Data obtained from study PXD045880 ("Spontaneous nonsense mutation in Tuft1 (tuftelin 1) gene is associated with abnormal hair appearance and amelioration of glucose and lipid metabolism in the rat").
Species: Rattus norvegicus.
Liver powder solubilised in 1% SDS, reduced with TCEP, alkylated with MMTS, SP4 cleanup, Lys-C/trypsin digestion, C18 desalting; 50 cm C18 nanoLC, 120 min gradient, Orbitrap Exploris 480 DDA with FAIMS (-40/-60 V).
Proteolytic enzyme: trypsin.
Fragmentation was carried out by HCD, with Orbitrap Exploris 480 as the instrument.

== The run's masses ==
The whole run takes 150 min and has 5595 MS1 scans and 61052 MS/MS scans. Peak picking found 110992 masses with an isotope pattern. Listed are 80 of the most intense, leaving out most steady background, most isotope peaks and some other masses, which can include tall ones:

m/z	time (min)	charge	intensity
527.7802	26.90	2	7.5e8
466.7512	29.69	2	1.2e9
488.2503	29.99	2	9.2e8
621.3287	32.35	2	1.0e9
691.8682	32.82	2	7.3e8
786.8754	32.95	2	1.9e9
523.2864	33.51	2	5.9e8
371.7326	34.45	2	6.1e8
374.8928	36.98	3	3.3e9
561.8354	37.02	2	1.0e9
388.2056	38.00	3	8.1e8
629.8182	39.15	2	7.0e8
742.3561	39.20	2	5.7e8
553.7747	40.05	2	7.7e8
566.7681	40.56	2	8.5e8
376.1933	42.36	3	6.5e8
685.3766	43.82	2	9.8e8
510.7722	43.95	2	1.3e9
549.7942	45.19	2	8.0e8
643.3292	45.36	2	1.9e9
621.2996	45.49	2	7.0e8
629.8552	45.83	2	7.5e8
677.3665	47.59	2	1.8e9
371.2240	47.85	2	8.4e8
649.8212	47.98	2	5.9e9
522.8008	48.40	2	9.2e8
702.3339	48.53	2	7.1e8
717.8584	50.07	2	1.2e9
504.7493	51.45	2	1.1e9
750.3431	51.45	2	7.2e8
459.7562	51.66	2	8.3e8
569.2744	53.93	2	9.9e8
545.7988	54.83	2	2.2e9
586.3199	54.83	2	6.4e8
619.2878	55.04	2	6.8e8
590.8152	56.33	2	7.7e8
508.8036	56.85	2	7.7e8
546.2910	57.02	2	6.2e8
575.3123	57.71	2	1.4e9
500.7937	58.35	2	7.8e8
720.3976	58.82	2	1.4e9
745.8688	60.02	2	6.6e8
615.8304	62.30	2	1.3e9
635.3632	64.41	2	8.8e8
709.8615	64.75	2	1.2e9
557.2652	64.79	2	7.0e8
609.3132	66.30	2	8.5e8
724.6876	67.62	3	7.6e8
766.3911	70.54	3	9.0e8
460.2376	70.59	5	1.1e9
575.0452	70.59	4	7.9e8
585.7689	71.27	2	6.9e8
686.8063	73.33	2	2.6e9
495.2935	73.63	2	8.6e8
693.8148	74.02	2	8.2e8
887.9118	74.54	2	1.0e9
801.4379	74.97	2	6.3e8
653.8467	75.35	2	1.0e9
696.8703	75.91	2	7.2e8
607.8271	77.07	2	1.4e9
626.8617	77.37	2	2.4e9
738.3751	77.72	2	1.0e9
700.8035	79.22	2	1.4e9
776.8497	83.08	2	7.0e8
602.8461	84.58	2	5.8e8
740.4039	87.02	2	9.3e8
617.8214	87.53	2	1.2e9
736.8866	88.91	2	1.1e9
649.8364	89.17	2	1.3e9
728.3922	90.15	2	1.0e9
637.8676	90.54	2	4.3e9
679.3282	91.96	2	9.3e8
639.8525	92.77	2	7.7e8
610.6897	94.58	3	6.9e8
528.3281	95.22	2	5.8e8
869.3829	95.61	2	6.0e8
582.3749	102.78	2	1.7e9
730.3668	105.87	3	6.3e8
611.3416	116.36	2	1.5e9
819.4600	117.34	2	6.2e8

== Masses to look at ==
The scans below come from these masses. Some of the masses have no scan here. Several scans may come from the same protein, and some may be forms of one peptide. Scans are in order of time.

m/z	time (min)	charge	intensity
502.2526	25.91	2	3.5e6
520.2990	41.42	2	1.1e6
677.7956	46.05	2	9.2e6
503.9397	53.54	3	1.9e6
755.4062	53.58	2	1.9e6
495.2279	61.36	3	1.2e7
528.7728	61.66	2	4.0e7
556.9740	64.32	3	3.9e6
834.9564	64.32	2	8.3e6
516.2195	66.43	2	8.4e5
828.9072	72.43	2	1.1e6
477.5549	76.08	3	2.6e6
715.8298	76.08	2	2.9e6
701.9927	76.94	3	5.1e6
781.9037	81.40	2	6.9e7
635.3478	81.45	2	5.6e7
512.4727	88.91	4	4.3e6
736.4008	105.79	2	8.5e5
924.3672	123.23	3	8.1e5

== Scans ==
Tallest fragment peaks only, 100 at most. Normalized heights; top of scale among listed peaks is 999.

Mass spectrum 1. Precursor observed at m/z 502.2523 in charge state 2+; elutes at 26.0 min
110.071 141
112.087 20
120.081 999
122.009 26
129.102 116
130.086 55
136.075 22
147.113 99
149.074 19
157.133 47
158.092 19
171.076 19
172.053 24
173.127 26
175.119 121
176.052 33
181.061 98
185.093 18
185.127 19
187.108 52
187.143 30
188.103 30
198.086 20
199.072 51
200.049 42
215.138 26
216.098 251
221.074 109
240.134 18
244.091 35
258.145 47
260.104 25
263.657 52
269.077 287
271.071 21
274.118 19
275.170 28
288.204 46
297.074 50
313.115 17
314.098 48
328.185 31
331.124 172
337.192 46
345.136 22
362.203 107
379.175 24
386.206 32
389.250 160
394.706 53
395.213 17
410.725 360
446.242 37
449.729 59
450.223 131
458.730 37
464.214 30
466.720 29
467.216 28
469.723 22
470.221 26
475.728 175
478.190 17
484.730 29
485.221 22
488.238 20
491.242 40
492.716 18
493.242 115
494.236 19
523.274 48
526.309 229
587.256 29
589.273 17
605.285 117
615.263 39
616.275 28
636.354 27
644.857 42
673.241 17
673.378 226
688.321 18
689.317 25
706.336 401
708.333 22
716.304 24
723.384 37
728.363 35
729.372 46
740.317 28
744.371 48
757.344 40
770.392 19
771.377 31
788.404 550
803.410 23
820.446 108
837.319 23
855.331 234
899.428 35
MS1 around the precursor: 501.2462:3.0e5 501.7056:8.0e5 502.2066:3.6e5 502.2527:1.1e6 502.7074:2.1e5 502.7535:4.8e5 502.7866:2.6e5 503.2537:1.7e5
Rank 1: SQDFHTLR
Chance of being right: 99%
From: Immunity-related GTPase family M protein (Irgm, Q6AYC2)
Annotation:
imm(H) 110.071
imm(R-NH3) 112.087
imm(F) 120.081
y1-NH3 158.092
y1 175.119
internal TL-CO 187.143
a2 188.103
b2-H2O 198.086
b2-NH3 199.072
internal TL 215.138
b2 216.098
internal QD 244.091
y4 2+ 263.657
y2 288.204
b3-H2O 313.115
b3-NH3 314.098
y5-H2O 2+ 328.185
b3 331.124
y5 2+ 337.192
y3 389.250
y6 2+ 394.706
y7-H2O 2+ 449.729
y7-NH3 2+ 450.223
b4 478.190
p-H2O 2+ 493.242
y4 526.309
y5 673.378
b6 716.304
y6-H2O 770.392
y6-NH3 771.377
y6 788.404
y7-NH3 899.428
Likely interfering peptide: FC(+45.99)TNESQK, 2+, precursor 501.71. Ions: y1 147.113, y2 275.170, b2 297.074, y3 362.203, y4 491.242, y5 605.285, y6 706.336, y7 855.331

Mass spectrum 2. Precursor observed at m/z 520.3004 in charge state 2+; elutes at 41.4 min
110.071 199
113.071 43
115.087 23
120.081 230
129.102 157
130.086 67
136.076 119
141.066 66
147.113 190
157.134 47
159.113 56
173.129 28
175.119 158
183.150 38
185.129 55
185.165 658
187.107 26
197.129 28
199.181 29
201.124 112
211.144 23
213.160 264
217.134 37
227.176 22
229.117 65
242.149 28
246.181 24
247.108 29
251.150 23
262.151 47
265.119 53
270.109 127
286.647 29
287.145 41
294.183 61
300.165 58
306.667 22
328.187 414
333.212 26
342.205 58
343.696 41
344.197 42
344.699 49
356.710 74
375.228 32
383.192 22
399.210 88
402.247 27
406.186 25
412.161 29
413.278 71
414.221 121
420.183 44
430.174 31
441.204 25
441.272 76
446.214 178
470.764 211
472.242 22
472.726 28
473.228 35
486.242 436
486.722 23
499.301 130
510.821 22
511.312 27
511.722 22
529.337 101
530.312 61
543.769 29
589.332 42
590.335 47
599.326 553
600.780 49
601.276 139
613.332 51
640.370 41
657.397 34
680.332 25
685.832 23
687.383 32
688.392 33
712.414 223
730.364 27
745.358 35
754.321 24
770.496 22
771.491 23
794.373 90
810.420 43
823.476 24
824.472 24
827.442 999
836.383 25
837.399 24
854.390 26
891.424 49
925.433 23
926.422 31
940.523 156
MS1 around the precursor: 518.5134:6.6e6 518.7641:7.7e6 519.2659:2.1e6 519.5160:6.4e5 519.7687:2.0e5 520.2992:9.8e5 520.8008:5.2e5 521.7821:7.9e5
Rank 1: VLDIISHSR
Chance of being right: 99%
From: Large ribosomal subunit protein mL37 (Mrpl37, Q6AXT0)
Annotation:
imm(H) 110.071
internal IS-CO 173.129
y1 175.119
a2 185.165
internal II-CO 199.181
internal IS 201.124
b2 213.160
internal II 227.176
internal LD 229.117
y2 262.151
y5 2+ 300.165
b3 328.187
internal LDI 342.205
y6 2+ 356.710
y3 399.210
a4 413.278
y7 2+ 414.221
b4 441.272
y8 2+ 470.764
y4 486.242
y5 599.326
y6 712.414
y7 827.442
y8 940.523

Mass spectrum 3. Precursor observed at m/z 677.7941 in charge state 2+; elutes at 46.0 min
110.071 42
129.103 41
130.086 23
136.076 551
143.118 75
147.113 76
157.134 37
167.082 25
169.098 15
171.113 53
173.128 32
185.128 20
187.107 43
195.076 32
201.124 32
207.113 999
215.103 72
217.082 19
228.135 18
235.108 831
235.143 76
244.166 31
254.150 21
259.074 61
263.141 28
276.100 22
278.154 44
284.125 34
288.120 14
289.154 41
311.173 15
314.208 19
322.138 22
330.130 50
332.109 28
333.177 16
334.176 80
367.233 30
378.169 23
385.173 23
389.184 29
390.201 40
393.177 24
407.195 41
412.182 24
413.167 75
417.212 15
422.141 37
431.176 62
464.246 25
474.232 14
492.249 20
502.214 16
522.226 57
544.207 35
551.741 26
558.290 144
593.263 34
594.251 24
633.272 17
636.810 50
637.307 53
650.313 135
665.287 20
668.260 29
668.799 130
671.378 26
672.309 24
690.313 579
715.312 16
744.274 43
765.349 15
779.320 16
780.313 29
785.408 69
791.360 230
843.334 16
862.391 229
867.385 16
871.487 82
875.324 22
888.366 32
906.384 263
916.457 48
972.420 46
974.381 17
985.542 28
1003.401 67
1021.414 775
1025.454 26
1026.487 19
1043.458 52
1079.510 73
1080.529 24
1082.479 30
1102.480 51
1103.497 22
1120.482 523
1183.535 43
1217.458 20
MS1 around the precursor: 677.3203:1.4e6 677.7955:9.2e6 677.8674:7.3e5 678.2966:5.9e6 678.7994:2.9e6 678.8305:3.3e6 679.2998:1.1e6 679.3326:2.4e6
Rank 1: AYVDDTPADEMK
Chance of being right: 99%
From: Bifunctional glutamate/proline--tRNA ligase (Eprs1, A0A8I6GJ92)
Annotation:
y1-H2O 129.103
y1-NH3 130.086
imm(Y) 136.076
y1 147.113
internal PA 169.098
internal VD-CO 187.107
a2 207.113
internal VD 215.103
internal DT 217.082
b2 235.108
internal YV-CO 235.143
internal YV 263.141
y2 278.154
internal PAD 284.125
internal VDD 330.130
internal DDT 332.109
b3 334.176
internal YVD 378.169
internal DTPA 385.173
y3-H2O 389.184
y3 407.195
internal PADE 413.167
internal VDDT 431.176
y4 522.226
internal PADEM 544.207
y10-H2O 2+ 551.741
y5 593.263
y11-H2O 2+ 633.272
y6 690.313
y7 791.360
y8 906.384
y9-H2O 1003.401
y9 1021.414
y10-H2O 1102.480
y10 1120.482

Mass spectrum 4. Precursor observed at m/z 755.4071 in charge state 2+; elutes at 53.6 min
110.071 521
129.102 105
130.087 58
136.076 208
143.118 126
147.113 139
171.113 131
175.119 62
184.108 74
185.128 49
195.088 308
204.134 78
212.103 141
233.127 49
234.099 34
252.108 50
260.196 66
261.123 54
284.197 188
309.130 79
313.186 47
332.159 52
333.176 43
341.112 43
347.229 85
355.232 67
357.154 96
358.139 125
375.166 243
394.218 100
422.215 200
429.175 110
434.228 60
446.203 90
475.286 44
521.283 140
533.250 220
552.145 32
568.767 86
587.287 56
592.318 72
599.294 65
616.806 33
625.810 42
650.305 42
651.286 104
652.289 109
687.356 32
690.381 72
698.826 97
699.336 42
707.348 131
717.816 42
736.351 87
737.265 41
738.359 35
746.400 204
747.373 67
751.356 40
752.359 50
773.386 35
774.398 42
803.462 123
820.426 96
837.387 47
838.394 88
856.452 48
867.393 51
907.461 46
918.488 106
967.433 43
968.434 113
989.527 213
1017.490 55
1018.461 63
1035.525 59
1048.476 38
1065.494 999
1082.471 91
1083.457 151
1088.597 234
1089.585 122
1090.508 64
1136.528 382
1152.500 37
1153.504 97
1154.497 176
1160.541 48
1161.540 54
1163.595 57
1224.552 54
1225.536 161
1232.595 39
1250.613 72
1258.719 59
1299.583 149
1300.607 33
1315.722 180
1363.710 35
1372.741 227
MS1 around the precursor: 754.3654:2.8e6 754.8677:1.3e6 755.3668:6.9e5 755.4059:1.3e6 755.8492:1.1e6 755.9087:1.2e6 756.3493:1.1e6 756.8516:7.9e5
Rank 1: HGGGIVADLSQQSLK
Chance of being right: 99%
From: Protein phosphatase 1 regulatory subunit 7 (Ppp1r7, Q5HZV9)
Annotation:
imm(H) 110.071
y1-H2O 129.102
y1-NH3 130.087
y1 147.113
b2 195.088
b3-H2O 234.099
b3 252.108
y2 260.196
internal IVA 284.197
b4 309.130
y3 347.229
a5 394.218
b5 422.215
y4 475.286
b6 521.283
b7 592.318
b13-H2O 2+ 616.806
b13 2+ 625.810
y6 690.381
b8 707.348
p-H2O 2+ 746.400
y7 803.462
b9 820.426
b10 907.461
y8 918.488
y9 989.527
b11 1035.525
y10 1088.597
b12 1163.595
b13-H2O 1232.595
b13 1250.613
y13 1315.722
b14 1363.710
y14 1372.741
Likely interfering peptide: NPYAPTMHFNYR, 2+, precursor 755.85. Ions: y1 175.119, b2 212.103, b3 375.166, b4 446.203, y4 599.294, y5 736.351, y6 867.393, y7 968.434, y8 1065.494, y9 1136.528

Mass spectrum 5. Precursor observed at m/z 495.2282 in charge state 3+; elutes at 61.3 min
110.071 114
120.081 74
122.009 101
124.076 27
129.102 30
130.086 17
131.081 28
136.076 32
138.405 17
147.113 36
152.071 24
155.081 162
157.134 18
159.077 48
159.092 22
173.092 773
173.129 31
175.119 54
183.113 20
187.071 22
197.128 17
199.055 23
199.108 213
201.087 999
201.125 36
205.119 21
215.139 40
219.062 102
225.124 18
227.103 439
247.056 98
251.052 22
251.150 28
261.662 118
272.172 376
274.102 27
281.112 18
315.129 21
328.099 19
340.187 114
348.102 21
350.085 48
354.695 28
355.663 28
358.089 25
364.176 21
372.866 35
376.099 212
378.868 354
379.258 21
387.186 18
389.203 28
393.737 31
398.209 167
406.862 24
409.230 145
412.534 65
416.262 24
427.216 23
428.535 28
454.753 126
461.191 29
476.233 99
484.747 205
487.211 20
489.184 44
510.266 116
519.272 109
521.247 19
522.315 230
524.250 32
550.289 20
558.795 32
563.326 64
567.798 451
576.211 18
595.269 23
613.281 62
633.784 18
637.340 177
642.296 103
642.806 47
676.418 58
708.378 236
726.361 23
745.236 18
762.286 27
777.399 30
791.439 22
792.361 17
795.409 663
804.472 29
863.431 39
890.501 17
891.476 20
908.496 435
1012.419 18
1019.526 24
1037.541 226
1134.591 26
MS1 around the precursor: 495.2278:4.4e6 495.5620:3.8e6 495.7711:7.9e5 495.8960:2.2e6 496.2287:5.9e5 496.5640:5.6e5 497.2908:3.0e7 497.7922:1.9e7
Rank 1: AEC(+45.99)PELSADLHPR
Chance of being right: 99%
From: Alpha-tocopherol transfer protein (Ttpa, P41034)
Annotation:
imm(H) 110.071
internal SA-CO 131.081
internal SA 159.077
a2 173.092
internal LS-CO 173.129
y1 175.119
internal LS-H2O 183.113
internal AD 187.071
internal PE-CO 199.108
b2 201.087
internal LS 201.125
y3 2+ 205.119
internal C(+45.99)P-CO 219.062
internal PE 227.103
internal C(+45.99)P 247.056
internal LH 251.150
y4 2+ 261.662
y2 272.172
internal SAD 274.102
internal PEL 340.187
b3 350.085
y6 2+ 354.695
internal EC(+45.99)P-H2O 358.089
internal EC(+45.99)P 376.099
y10 3+ 378.868
internal LSAD 387.186
y7-H2O 2+ 389.203
y7 2+ 398.209
y3 409.230
internal PELS 427.216
y11 3+ 428.535
y8 2+ 454.753
internal C(+45.99)PEL 489.184
y9-H2O 2+ 510.266
y9 2+ 519.272
y4 522.315
y10-H2O 2+ 558.795
y10 2+ 567.798
internal PELSAD 613.281
y11-NH3 2+ 633.784
y5 637.340
y11 2+ 642.296
y6 708.378
y7-H2O 777.399
y7 795.409
y8-NH3 891.476
y8 908.496
y9-H2O 1019.526
y9 1037.541
y10 1134.591

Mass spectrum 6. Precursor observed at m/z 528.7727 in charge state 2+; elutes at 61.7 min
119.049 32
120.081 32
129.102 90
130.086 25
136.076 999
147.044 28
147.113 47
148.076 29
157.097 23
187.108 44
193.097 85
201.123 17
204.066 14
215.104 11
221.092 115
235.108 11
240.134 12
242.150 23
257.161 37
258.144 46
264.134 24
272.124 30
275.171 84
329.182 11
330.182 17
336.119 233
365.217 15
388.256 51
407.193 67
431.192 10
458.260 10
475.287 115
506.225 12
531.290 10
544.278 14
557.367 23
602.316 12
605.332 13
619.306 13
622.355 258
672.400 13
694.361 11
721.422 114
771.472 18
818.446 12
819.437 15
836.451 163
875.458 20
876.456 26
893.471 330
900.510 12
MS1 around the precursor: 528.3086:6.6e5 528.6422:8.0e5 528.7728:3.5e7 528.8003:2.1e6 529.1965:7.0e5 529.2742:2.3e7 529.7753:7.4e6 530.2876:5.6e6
Rank 1: YGDVFSLQK
Chance of being right: 99%
From: Cytochrome P450 2D1 (Cyp2d1, P10633)
Annotation:
imm(F) 120.081
y1-H2O 129.102
y1-NH3 130.086
imm(Y) 136.076
y1 147.113
internal DV-CO 187.108
a2 193.097
internal SL 201.123
internal DV 215.104
b2 221.092
internal FS 235.108
internal LQ 242.150
y2-H2O 257.161
y2-NH3 258.144
internal GDV 272.124
y2 275.171
internal SLQ 329.182
b3 336.119
y3 388.256
y4-NH3 458.260
y4 475.287
y5-NH3 605.332
y5 622.355
y6 721.422
y7-H2O 818.446
y7 836.451
y8-H2O 875.458
y8 893.471

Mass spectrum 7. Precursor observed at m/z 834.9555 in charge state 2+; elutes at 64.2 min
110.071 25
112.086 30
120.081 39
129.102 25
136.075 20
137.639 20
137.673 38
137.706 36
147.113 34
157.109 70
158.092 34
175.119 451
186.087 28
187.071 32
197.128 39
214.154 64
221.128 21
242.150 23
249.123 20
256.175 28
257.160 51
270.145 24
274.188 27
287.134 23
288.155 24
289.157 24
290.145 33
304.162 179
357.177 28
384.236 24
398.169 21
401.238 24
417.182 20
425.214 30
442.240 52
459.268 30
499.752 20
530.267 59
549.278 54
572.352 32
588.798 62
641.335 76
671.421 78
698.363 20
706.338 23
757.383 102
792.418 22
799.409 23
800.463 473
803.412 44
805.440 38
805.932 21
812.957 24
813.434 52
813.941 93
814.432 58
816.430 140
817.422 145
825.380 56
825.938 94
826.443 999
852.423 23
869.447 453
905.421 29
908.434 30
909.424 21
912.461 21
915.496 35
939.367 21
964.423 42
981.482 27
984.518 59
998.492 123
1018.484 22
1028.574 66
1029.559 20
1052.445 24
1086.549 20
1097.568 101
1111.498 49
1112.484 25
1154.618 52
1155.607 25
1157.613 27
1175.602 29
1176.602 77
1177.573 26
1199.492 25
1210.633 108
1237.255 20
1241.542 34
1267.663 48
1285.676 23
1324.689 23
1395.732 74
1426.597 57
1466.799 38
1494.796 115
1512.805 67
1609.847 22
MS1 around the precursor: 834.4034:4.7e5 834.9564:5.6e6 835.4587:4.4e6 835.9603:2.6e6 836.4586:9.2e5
Rank 1: RVQQEIDEVIGQVR
Chance of being right: 99%
From: Cytochrome P450 2D1 (Cyp2d1, P10633) (or a close relative)
Annotation:
imm(R-NH3) 112.086
y1-H2O 157.109
y1-NH3 158.092
y1 175.119
internal GQ 186.087
b2 256.175
y2-NH3 257.160
y2 274.188
b3 384.236
y4-NH3 442.240
y4 459.268
b8 2+ 499.752
b9 2+ 549.278
y5 572.352
b5 641.335
y6 671.421
b12 2+ 698.363
y7 800.463
p-NH3 2+ 826.443
b7-NH3 852.423
b7 869.447
y8 915.496
b8 998.492
y9 1028.574
b9 1097.568
y10 1157.613
b10 1210.633
b11 1267.663
y11 1285.676
b12 1395.732
a13 1466.799
b13 1494.796
y13 1512.805

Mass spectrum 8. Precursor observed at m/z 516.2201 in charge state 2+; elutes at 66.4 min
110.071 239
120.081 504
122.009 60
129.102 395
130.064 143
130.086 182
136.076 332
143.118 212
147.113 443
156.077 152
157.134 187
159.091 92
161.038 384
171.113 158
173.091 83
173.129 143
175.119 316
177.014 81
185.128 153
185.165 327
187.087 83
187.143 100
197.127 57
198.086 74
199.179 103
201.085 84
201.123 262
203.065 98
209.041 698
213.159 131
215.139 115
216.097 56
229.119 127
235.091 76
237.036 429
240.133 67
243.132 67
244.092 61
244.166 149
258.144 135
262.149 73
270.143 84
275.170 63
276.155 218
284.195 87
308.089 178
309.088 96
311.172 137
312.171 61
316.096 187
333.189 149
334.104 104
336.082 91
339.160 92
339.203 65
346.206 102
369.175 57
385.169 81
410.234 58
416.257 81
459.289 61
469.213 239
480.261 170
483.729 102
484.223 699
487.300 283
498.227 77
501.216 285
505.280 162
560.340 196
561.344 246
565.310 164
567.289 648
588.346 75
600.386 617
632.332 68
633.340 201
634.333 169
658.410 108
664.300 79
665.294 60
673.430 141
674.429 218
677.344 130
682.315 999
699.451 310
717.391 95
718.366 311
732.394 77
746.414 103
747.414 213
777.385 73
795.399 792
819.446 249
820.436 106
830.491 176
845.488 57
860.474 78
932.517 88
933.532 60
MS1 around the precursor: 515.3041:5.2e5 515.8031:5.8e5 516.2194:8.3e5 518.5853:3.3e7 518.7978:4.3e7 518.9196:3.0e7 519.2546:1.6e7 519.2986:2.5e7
Rank 1: SC(+45.99)LDSFASR
Chance of being right: 99%
From: Chaperone Ric-8A (Ric8a, Q80ZG1)
Annotation:
imm(F) 120.081
y1 175.119
a2 209.041
b2 237.036
y2 262.149
y3 333.189
y4 480.261
y5 567.289
y6-H2O 664.300
y6-NH3 665.294
y6 682.315
y7-H2O 777.385
y7 795.399
Likely interfering peptide: EGGLLTLAGAK, 2+, precursor 515.30. Ions: y1 147.113, b3 244.092, y3 275.170, y4 346.206, y5 459.289, y6 560.340

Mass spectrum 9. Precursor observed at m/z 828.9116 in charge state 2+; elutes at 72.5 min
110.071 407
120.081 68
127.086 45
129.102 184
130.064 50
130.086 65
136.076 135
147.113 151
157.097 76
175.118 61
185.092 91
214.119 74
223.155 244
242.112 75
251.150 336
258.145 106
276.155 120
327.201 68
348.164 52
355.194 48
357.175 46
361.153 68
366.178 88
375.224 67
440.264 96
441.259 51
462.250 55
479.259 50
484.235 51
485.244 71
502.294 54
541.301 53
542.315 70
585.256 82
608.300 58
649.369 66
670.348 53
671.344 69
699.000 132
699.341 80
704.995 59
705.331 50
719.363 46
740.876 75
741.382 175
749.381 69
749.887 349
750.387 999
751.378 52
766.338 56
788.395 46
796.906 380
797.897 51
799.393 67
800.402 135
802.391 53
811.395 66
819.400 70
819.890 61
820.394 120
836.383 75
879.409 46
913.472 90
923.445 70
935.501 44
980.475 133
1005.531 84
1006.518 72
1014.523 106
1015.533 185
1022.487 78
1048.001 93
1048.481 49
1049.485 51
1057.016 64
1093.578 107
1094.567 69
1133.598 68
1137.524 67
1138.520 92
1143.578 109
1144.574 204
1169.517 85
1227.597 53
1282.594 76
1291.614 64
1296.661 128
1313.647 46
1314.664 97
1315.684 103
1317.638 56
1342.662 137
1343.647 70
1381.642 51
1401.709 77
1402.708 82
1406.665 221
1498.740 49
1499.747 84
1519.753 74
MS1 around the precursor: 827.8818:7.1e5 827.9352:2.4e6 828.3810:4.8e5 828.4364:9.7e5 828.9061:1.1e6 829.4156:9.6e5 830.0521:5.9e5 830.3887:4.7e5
Rank 1: HLDLENNWM(+15.99)LVEK
Chance of being right: 99%
From: Adenosine kinase (Adk, Q64640)
Annotation:
imm(H) 110.071
y1-H2O 129.102
y1-NH3 130.086
y1 147.113
a2 223.155
b2 251.150
y2-H2O 258.145
y2 276.155
b3-H2O 348.164
internal LEN 357.175
b3 366.178
y3 375.224
b4 479.259
b9 2+ 585.256
b5 608.300
b6-NH3 705.331
y12-H2O 2+ 751.378
p-CH4SO 2+ 796.906
p-H2O 2+ 819.890
p-NH3 2+ 820.394
b7 836.383
b8 1022.487
b9 1169.517
b10 1282.594
y10 1291.614
y11-CH4SO 1342.662
b11 1381.642
y11 1406.665
y12 1519.753

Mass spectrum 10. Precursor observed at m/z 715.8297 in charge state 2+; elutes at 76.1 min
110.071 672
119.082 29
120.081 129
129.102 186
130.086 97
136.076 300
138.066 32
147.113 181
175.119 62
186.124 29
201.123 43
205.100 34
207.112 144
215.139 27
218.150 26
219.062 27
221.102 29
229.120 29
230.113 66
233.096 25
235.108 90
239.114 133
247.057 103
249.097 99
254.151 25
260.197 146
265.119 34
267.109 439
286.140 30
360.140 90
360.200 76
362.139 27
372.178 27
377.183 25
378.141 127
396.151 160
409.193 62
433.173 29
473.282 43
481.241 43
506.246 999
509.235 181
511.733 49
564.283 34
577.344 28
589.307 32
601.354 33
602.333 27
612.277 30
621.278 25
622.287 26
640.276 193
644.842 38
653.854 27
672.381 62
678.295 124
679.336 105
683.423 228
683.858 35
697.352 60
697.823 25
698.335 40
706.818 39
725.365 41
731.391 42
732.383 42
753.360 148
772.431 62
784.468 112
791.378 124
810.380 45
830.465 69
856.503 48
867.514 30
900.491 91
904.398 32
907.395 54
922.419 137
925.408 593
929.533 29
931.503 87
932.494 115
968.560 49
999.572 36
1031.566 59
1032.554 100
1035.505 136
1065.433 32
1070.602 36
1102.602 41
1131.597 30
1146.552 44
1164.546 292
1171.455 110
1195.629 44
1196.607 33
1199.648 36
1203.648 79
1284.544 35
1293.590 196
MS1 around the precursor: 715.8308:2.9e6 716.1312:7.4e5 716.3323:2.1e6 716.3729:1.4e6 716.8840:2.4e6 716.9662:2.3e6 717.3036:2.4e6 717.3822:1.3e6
Rank 1: HEELMLGDPC(+45.99)LK
Chance of being right: 99%
From: Bifunctional glutamate/proline--tRNA ligase (Eprs1, A0A8I6GJ92)
Annotation:
imm(H) 110.071
y1-H2O 129.102
y1-NH3 130.086
y1 147.113
internal PC(+45.99)-CO 219.062
a2 239.114
internal PC(+45.99) 247.057
b2-H2O 249.097
y2 260.197
b2 267.109
internal LGD 286.140
internal PC(+45.99)L 360.140
internal EEL 372.178
b6 2+ 377.183
b3-H2O 378.141
b3 396.151
y3 409.193
a4 481.241
y4 506.246
b4 509.235
b9 2+ 511.733
a5 612.277
y5 621.278
b5 640.276
y6 678.295
p-H2O 2+ 706.818
a6 725.365
b6 753.360
y7 791.378
b7 810.380
b8-H2O 907.395
y8 922.419
b8 925.408
y9 1035.505
y10 1164.546
b10 1171.455
b11 1284.544
y11 1293.590
Likely interfering peptide: SFYTM(+15.99)TPLLGQR, 2+, precursor 715.37. Ions: y1 175.119, b2 235.108, y3 360.200, y4 473.282, y6 683.423, y7 784.468, y8 931.503, y9 1032.554

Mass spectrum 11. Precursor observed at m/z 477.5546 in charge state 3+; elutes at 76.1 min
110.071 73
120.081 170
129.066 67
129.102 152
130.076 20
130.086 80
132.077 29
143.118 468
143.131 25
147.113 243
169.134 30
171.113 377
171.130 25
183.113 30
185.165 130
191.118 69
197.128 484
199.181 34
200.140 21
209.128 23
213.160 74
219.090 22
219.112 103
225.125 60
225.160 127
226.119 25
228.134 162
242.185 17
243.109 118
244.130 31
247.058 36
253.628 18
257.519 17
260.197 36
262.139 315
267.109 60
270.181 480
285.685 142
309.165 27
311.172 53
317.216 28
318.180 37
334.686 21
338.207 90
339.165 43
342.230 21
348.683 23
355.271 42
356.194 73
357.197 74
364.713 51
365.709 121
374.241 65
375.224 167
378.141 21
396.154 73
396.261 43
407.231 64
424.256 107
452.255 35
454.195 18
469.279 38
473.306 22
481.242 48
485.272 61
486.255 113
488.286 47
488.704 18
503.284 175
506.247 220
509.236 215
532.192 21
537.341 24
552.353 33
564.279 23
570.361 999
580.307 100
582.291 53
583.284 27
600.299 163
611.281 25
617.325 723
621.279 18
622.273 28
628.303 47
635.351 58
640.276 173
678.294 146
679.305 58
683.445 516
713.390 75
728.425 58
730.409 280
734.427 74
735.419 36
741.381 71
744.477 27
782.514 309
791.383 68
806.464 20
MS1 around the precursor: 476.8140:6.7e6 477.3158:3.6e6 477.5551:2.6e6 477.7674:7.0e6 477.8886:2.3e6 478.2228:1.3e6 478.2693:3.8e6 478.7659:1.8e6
The same neutral mass as scan 10, at another charge and at about the same time. Shared peaks include scan 10's b4, b5, y1, y2, y4, y5, y6 and y7.
Rank 1: HEELMLGDPC(+45.99)LK
Chance of being right: 90%
From: Bifunctional glutamate/proline--tRNA ligase (Eprs1, A0A8I6GJ92)
Annotation:
imm(H) 110.071
y1-H2O 129.102
y1-NH3 130.086
y1 147.113
y2-H2O 242.185
y4 2+ 253.628
y2 260.197
b2 267.109
b3-H2O 378.141
b3 396.154
a4 481.242
y4 506.247
b4 509.236
y5 621.279
b5-H2O 622.273
b5 640.276
y6 678.294
y7 791.383
Likely interfering peptide: GLVLPVGGIK, 2+, precursor 476.81. Ions: b2 171.113, b3 270.181, y3 317.216, y4 374.241, y5 473.306, y6 570.361, y7 683.445, y8 782.514

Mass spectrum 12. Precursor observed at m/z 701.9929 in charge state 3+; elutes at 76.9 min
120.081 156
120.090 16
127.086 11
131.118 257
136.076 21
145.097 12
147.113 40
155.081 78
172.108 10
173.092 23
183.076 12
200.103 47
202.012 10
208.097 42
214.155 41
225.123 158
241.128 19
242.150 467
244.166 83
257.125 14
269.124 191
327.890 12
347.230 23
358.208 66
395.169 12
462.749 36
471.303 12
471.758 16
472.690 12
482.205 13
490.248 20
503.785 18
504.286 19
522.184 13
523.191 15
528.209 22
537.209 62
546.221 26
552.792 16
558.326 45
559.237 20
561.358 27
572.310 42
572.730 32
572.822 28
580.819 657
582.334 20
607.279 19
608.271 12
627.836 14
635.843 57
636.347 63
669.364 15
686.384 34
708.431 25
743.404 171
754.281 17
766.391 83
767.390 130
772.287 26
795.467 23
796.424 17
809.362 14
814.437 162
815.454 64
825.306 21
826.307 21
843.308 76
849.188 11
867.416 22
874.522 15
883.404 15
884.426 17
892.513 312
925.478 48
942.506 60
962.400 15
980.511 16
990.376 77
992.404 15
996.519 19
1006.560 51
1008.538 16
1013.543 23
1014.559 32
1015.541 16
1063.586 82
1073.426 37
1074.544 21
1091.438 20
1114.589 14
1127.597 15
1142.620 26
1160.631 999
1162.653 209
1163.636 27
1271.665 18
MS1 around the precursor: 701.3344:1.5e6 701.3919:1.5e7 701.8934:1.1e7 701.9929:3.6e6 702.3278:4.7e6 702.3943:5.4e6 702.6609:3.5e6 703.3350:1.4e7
Rank 1: EAGHLC(+45.99)DAFTAQAGQSINPK
Chance of being right: 99%
From: Cytochrome P450 2D1 (Cyp2d1, P10633)
Annotation:
imm(F) 120.081
y1 147.113
a2 173.092
b2-H2O 183.076
y2 244.166
internal QAG 257.125
y3 358.208
b4 395.169
y9-H2O 2+ 462.749
y9 2+ 471.758
b5-H2O 490.248
b10-H2O 2+ 537.209
b10 2+ 546.221
y5 558.326
b11-H2O 2+ 572.730
y6-NH3 669.364
y6 686.384
y7 743.404
b7 772.287
y8-H2O 796.424
y8 814.437
b8-H2O 825.306
b8-H2O isotope 826.307
b8 843.308
y9-NH3 925.478
y9 942.506
b9 990.376
y10-NH3 996.519
y10 1013.543
b10-H2O 1073.426
b10 1091.438
y11 1114.589
Likely interfering peptide: IQPGNPSFTLSLK, 2+, precursor 701.39. Ions: b2 242.150, y3 347.230, y5 561.358, y6 708.431, y7 795.467, y8 892.513, y9 1006.560, y10 1063.586, y11 1160.631

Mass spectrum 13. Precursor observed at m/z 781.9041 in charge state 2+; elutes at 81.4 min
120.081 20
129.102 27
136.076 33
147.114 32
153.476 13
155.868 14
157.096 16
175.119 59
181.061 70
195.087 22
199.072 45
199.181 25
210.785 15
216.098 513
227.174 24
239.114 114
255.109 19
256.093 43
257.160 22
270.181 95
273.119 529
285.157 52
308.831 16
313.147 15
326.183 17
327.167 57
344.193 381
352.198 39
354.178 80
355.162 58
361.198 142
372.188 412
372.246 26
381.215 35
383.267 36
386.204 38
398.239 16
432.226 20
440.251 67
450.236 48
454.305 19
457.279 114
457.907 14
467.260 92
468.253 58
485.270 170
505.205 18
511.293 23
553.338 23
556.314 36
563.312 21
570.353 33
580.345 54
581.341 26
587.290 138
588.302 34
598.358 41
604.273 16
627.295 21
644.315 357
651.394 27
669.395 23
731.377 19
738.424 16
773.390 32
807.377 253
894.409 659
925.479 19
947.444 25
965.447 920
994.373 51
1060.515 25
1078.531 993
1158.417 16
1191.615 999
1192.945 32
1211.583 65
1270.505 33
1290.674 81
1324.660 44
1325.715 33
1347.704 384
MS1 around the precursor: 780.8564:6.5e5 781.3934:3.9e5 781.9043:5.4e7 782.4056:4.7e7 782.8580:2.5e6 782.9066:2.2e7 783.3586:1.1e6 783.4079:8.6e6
Rank 1: SQGVILASYGPEWR
Chance of being right: 99%
From: Cytochrome P450 2D1 (Cyp2d1, P10633)
Annotation:
internal GV-CO 129.102
imm(Y) 136.076
internal GV 157.096
y1 175.119
b2-NH3 199.072
internal IL-CO 199.181
b2 216.098
internal IL 227.174
b3-H2O 255.109
b3-NH3 256.093
internal GVI 270.181
b3 273.119
internal QGV 285.157
a4 344.193
b4-H2O 354.178
b4-NH3 355.162
y2 361.198
b4 372.188
internal GVIL 383.267
internal QGVI 398.239
a5 457.279
b5-H2O 467.260
b5 485.270
b6-H2O 580.345
y4 587.290
b6 598.358
y5-NH3 627.295
y5 644.315
b7 669.395
p-NH3 2+ 773.390
y6 807.377
y7 894.409
y8-H2O 947.444
y8 965.447
y9-H2O 1060.515
y9 1078.531
y10 1191.615
y11 1290.674
y12 1347.704

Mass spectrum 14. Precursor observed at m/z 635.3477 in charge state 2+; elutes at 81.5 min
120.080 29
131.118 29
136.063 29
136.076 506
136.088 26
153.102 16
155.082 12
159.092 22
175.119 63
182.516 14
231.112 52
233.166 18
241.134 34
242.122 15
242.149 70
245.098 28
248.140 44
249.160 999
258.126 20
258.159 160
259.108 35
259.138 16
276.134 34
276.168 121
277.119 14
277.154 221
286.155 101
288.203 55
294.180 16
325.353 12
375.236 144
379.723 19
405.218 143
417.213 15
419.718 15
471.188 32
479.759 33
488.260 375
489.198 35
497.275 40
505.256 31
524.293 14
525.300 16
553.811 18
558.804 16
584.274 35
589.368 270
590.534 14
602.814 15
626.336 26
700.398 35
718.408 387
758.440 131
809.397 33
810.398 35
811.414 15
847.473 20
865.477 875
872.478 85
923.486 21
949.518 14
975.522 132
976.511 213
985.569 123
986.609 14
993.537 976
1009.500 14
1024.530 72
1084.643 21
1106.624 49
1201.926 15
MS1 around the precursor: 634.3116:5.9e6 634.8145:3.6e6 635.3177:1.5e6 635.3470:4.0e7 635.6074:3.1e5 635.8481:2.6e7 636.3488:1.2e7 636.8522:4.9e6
Rank 1: YIQFETLVTR
Chance of being right: 99%
From: Flavin-containing monooxygenase 3 (Fmo3, Q9EQ76)
Annotation:
imm(F) 120.080
imm(Y) 136.076
y1 175.119
internal IQ 242.149
internal QF-CO 248.140
a2 249.160
y2-H2O 258.159
internal FE-H2O 259.108
y2-NH3 259.138
internal QF 276.134
y2 276.168
internal FE 277.119
b2 277.154
y3 375.236
b3 405.218
y8-H2O 2+ 488.260
y8 2+ 497.275
y9 2+ 553.811
y5 589.368
p-H2O 2+ 626.336
y6-H2O 700.398
y6 718.408
y7-H2O 847.473
y7 865.477
y8-H2O 975.522
b8-H2O 976.511
y8 993.537
y9 1106.624
Likely interfering peptide: WVINPSGGLISK, 2+, precursor 635.86. Ions: b2 286.155, y8 758.440, b8 811.414, y10 985.569, y11 1084.643

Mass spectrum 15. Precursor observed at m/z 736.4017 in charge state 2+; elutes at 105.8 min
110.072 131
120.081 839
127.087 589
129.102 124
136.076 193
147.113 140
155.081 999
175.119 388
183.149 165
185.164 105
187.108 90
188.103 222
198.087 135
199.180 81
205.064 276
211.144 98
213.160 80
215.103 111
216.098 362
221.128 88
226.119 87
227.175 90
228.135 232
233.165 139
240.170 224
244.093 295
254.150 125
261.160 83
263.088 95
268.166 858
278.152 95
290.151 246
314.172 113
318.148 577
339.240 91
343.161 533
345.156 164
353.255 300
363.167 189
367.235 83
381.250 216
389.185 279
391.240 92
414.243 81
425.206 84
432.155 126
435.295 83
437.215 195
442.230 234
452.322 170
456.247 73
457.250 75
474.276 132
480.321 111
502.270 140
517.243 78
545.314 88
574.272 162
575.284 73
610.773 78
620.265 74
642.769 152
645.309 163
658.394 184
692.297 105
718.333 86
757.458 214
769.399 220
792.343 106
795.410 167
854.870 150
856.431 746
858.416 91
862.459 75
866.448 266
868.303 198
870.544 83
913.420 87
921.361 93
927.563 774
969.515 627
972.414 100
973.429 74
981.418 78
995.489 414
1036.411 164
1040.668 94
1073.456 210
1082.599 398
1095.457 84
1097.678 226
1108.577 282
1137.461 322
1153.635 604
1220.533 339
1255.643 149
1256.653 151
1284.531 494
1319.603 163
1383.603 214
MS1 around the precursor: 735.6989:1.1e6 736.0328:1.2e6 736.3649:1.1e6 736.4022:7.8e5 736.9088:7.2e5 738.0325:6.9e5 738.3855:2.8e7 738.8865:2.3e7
Rank 1: MDQGIGLVLQELR
Chance of being right: 90%
Close rivals: M(+15.99)GLALISGYNLFR picked at isotope +1 - 5%
More than one sequence is compatible with the scan.
From: N-sulfoglucosamine sulfohydrolase (Sgsh, A0A8I5ZZ84)
Annotation, assuming the first:
y1 175.119
b4 432.155
y4 545.314
y5 658.394
y6 757.458
y7 870.544
y8 927.563
y10 1097.678
Likely interfering peptide: NTFLEASMSVIMK, 2+, precursor 735.88. Ions: y1 147.113, b2 216.098, y2 278.152, b3 363.167, y3 391.240, y7 795.410, y8 866.448, y9 995.489, y10 1108.577, y11 1255.643

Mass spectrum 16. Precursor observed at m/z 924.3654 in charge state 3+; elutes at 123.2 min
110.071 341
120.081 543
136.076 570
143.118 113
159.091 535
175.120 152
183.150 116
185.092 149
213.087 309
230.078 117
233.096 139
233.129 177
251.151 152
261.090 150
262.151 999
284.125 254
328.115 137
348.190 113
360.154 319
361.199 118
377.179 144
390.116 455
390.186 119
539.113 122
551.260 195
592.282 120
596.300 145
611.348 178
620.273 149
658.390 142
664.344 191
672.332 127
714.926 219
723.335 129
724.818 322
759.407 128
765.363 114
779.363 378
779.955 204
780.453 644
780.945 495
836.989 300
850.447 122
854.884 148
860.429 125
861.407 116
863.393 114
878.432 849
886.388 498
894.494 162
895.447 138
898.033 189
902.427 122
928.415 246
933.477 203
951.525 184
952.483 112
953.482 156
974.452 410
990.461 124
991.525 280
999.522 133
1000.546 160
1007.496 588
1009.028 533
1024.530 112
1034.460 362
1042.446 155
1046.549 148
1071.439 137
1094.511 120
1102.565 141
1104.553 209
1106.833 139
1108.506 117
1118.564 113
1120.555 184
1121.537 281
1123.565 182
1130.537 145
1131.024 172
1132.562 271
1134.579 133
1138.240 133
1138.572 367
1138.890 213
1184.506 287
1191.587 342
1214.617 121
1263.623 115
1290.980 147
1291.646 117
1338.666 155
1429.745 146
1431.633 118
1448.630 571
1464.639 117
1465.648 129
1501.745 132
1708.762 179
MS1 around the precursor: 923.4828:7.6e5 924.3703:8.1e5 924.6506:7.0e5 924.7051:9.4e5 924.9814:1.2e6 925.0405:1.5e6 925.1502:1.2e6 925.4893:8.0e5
Rank 1: EMM(+15.99)C(+45.99)FPDFPYPDDFPNFMHNSK
Chance of being right: 85%
From: Flavin-containing monooxygenase 3 (Fmo3, Q9EQ76)
Annotation:
imm(H) 110.071
imm(F) 120.081
imm(Y) 136.076
a2 233.096
b2 261.090
internal PDD 328.115
y3 348.190
b3-H2O 390.116
b4-H2O 539.113
internal PDFPY 620.273
y12 2+ 724.818
y14 2+ 854.884
y15 2+ 928.415
y8 974.452
y17 2+ 1034.460
y9 1121.537
y12-NH3 1431.633
y12 1448.630
y14 1708.762

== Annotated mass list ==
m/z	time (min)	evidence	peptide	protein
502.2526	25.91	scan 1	SQDFHTLR	Irgm
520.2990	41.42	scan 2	VLDIISHSR	Mrpl37
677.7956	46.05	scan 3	AYVDDTPADEMK	Eprs1
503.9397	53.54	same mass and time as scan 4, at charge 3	HGGGIVADLSQQSLK	Ppp1r7
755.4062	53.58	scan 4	HGGGIVADLSQQSLK	Ppp1r7
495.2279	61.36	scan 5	AEC(+45.99)PELSADLHPR	Ttpa
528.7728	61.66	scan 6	YGDVFSLQK	Cyp2d1
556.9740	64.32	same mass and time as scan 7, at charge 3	RVQQEIDEVIGQVR	Cyp2d1 (or a close relative)
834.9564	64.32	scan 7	RVQQEIDEVIGQVR	Cyp2d1 (or a close relative)
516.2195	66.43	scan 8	SC(+45.99)LDSFASR	Ric8a
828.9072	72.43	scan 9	HLDLENNWM(+15.99)LVEK	Adk
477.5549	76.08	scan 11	HEELMLGDPC(+45.99)LK	Eprs1
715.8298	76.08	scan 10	HEELMLGDPC(+45.99)LK	Eprs1
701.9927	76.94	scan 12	EAGHLC(+45.99)DAFTAQAGQSINPK	Cyp2d1
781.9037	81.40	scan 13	SQGVILASYGPEWR	Cyp2d1
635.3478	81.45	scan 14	YIQFETLVTR	Fmo3
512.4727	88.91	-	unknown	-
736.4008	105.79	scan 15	MDQGIGLVLQELR	Sgsh
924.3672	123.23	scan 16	EMM(+15.99)C(+45.99)FPDFPYPDDFPNFMHNSK	Fmo3

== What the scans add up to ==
- Scans 3, 10 and 11: 2 peptides of Bifunctional glutamate/proline--tRNA ligase (Eprs1, A0A8I6GJ92). These scans cover residues 289-300 and 658-669 of its 1519 residues.
- Scans 6, 7, 12 and 13: 4 peptides of Cytochrome P450 2D1 (Cyp2d1, P10633). These scans cover residues 68-76, 119-132, 159-178 and 333-346 of its 504 residues. 1 of the peptides could also come from a close relative.
- Scans 14 and 16: 2 peptides of Flavin-containing monooxygenase 3 (Fmo3, Q9EQ76). These scans cover residues 65-86 and 103-112 of its 531 residues.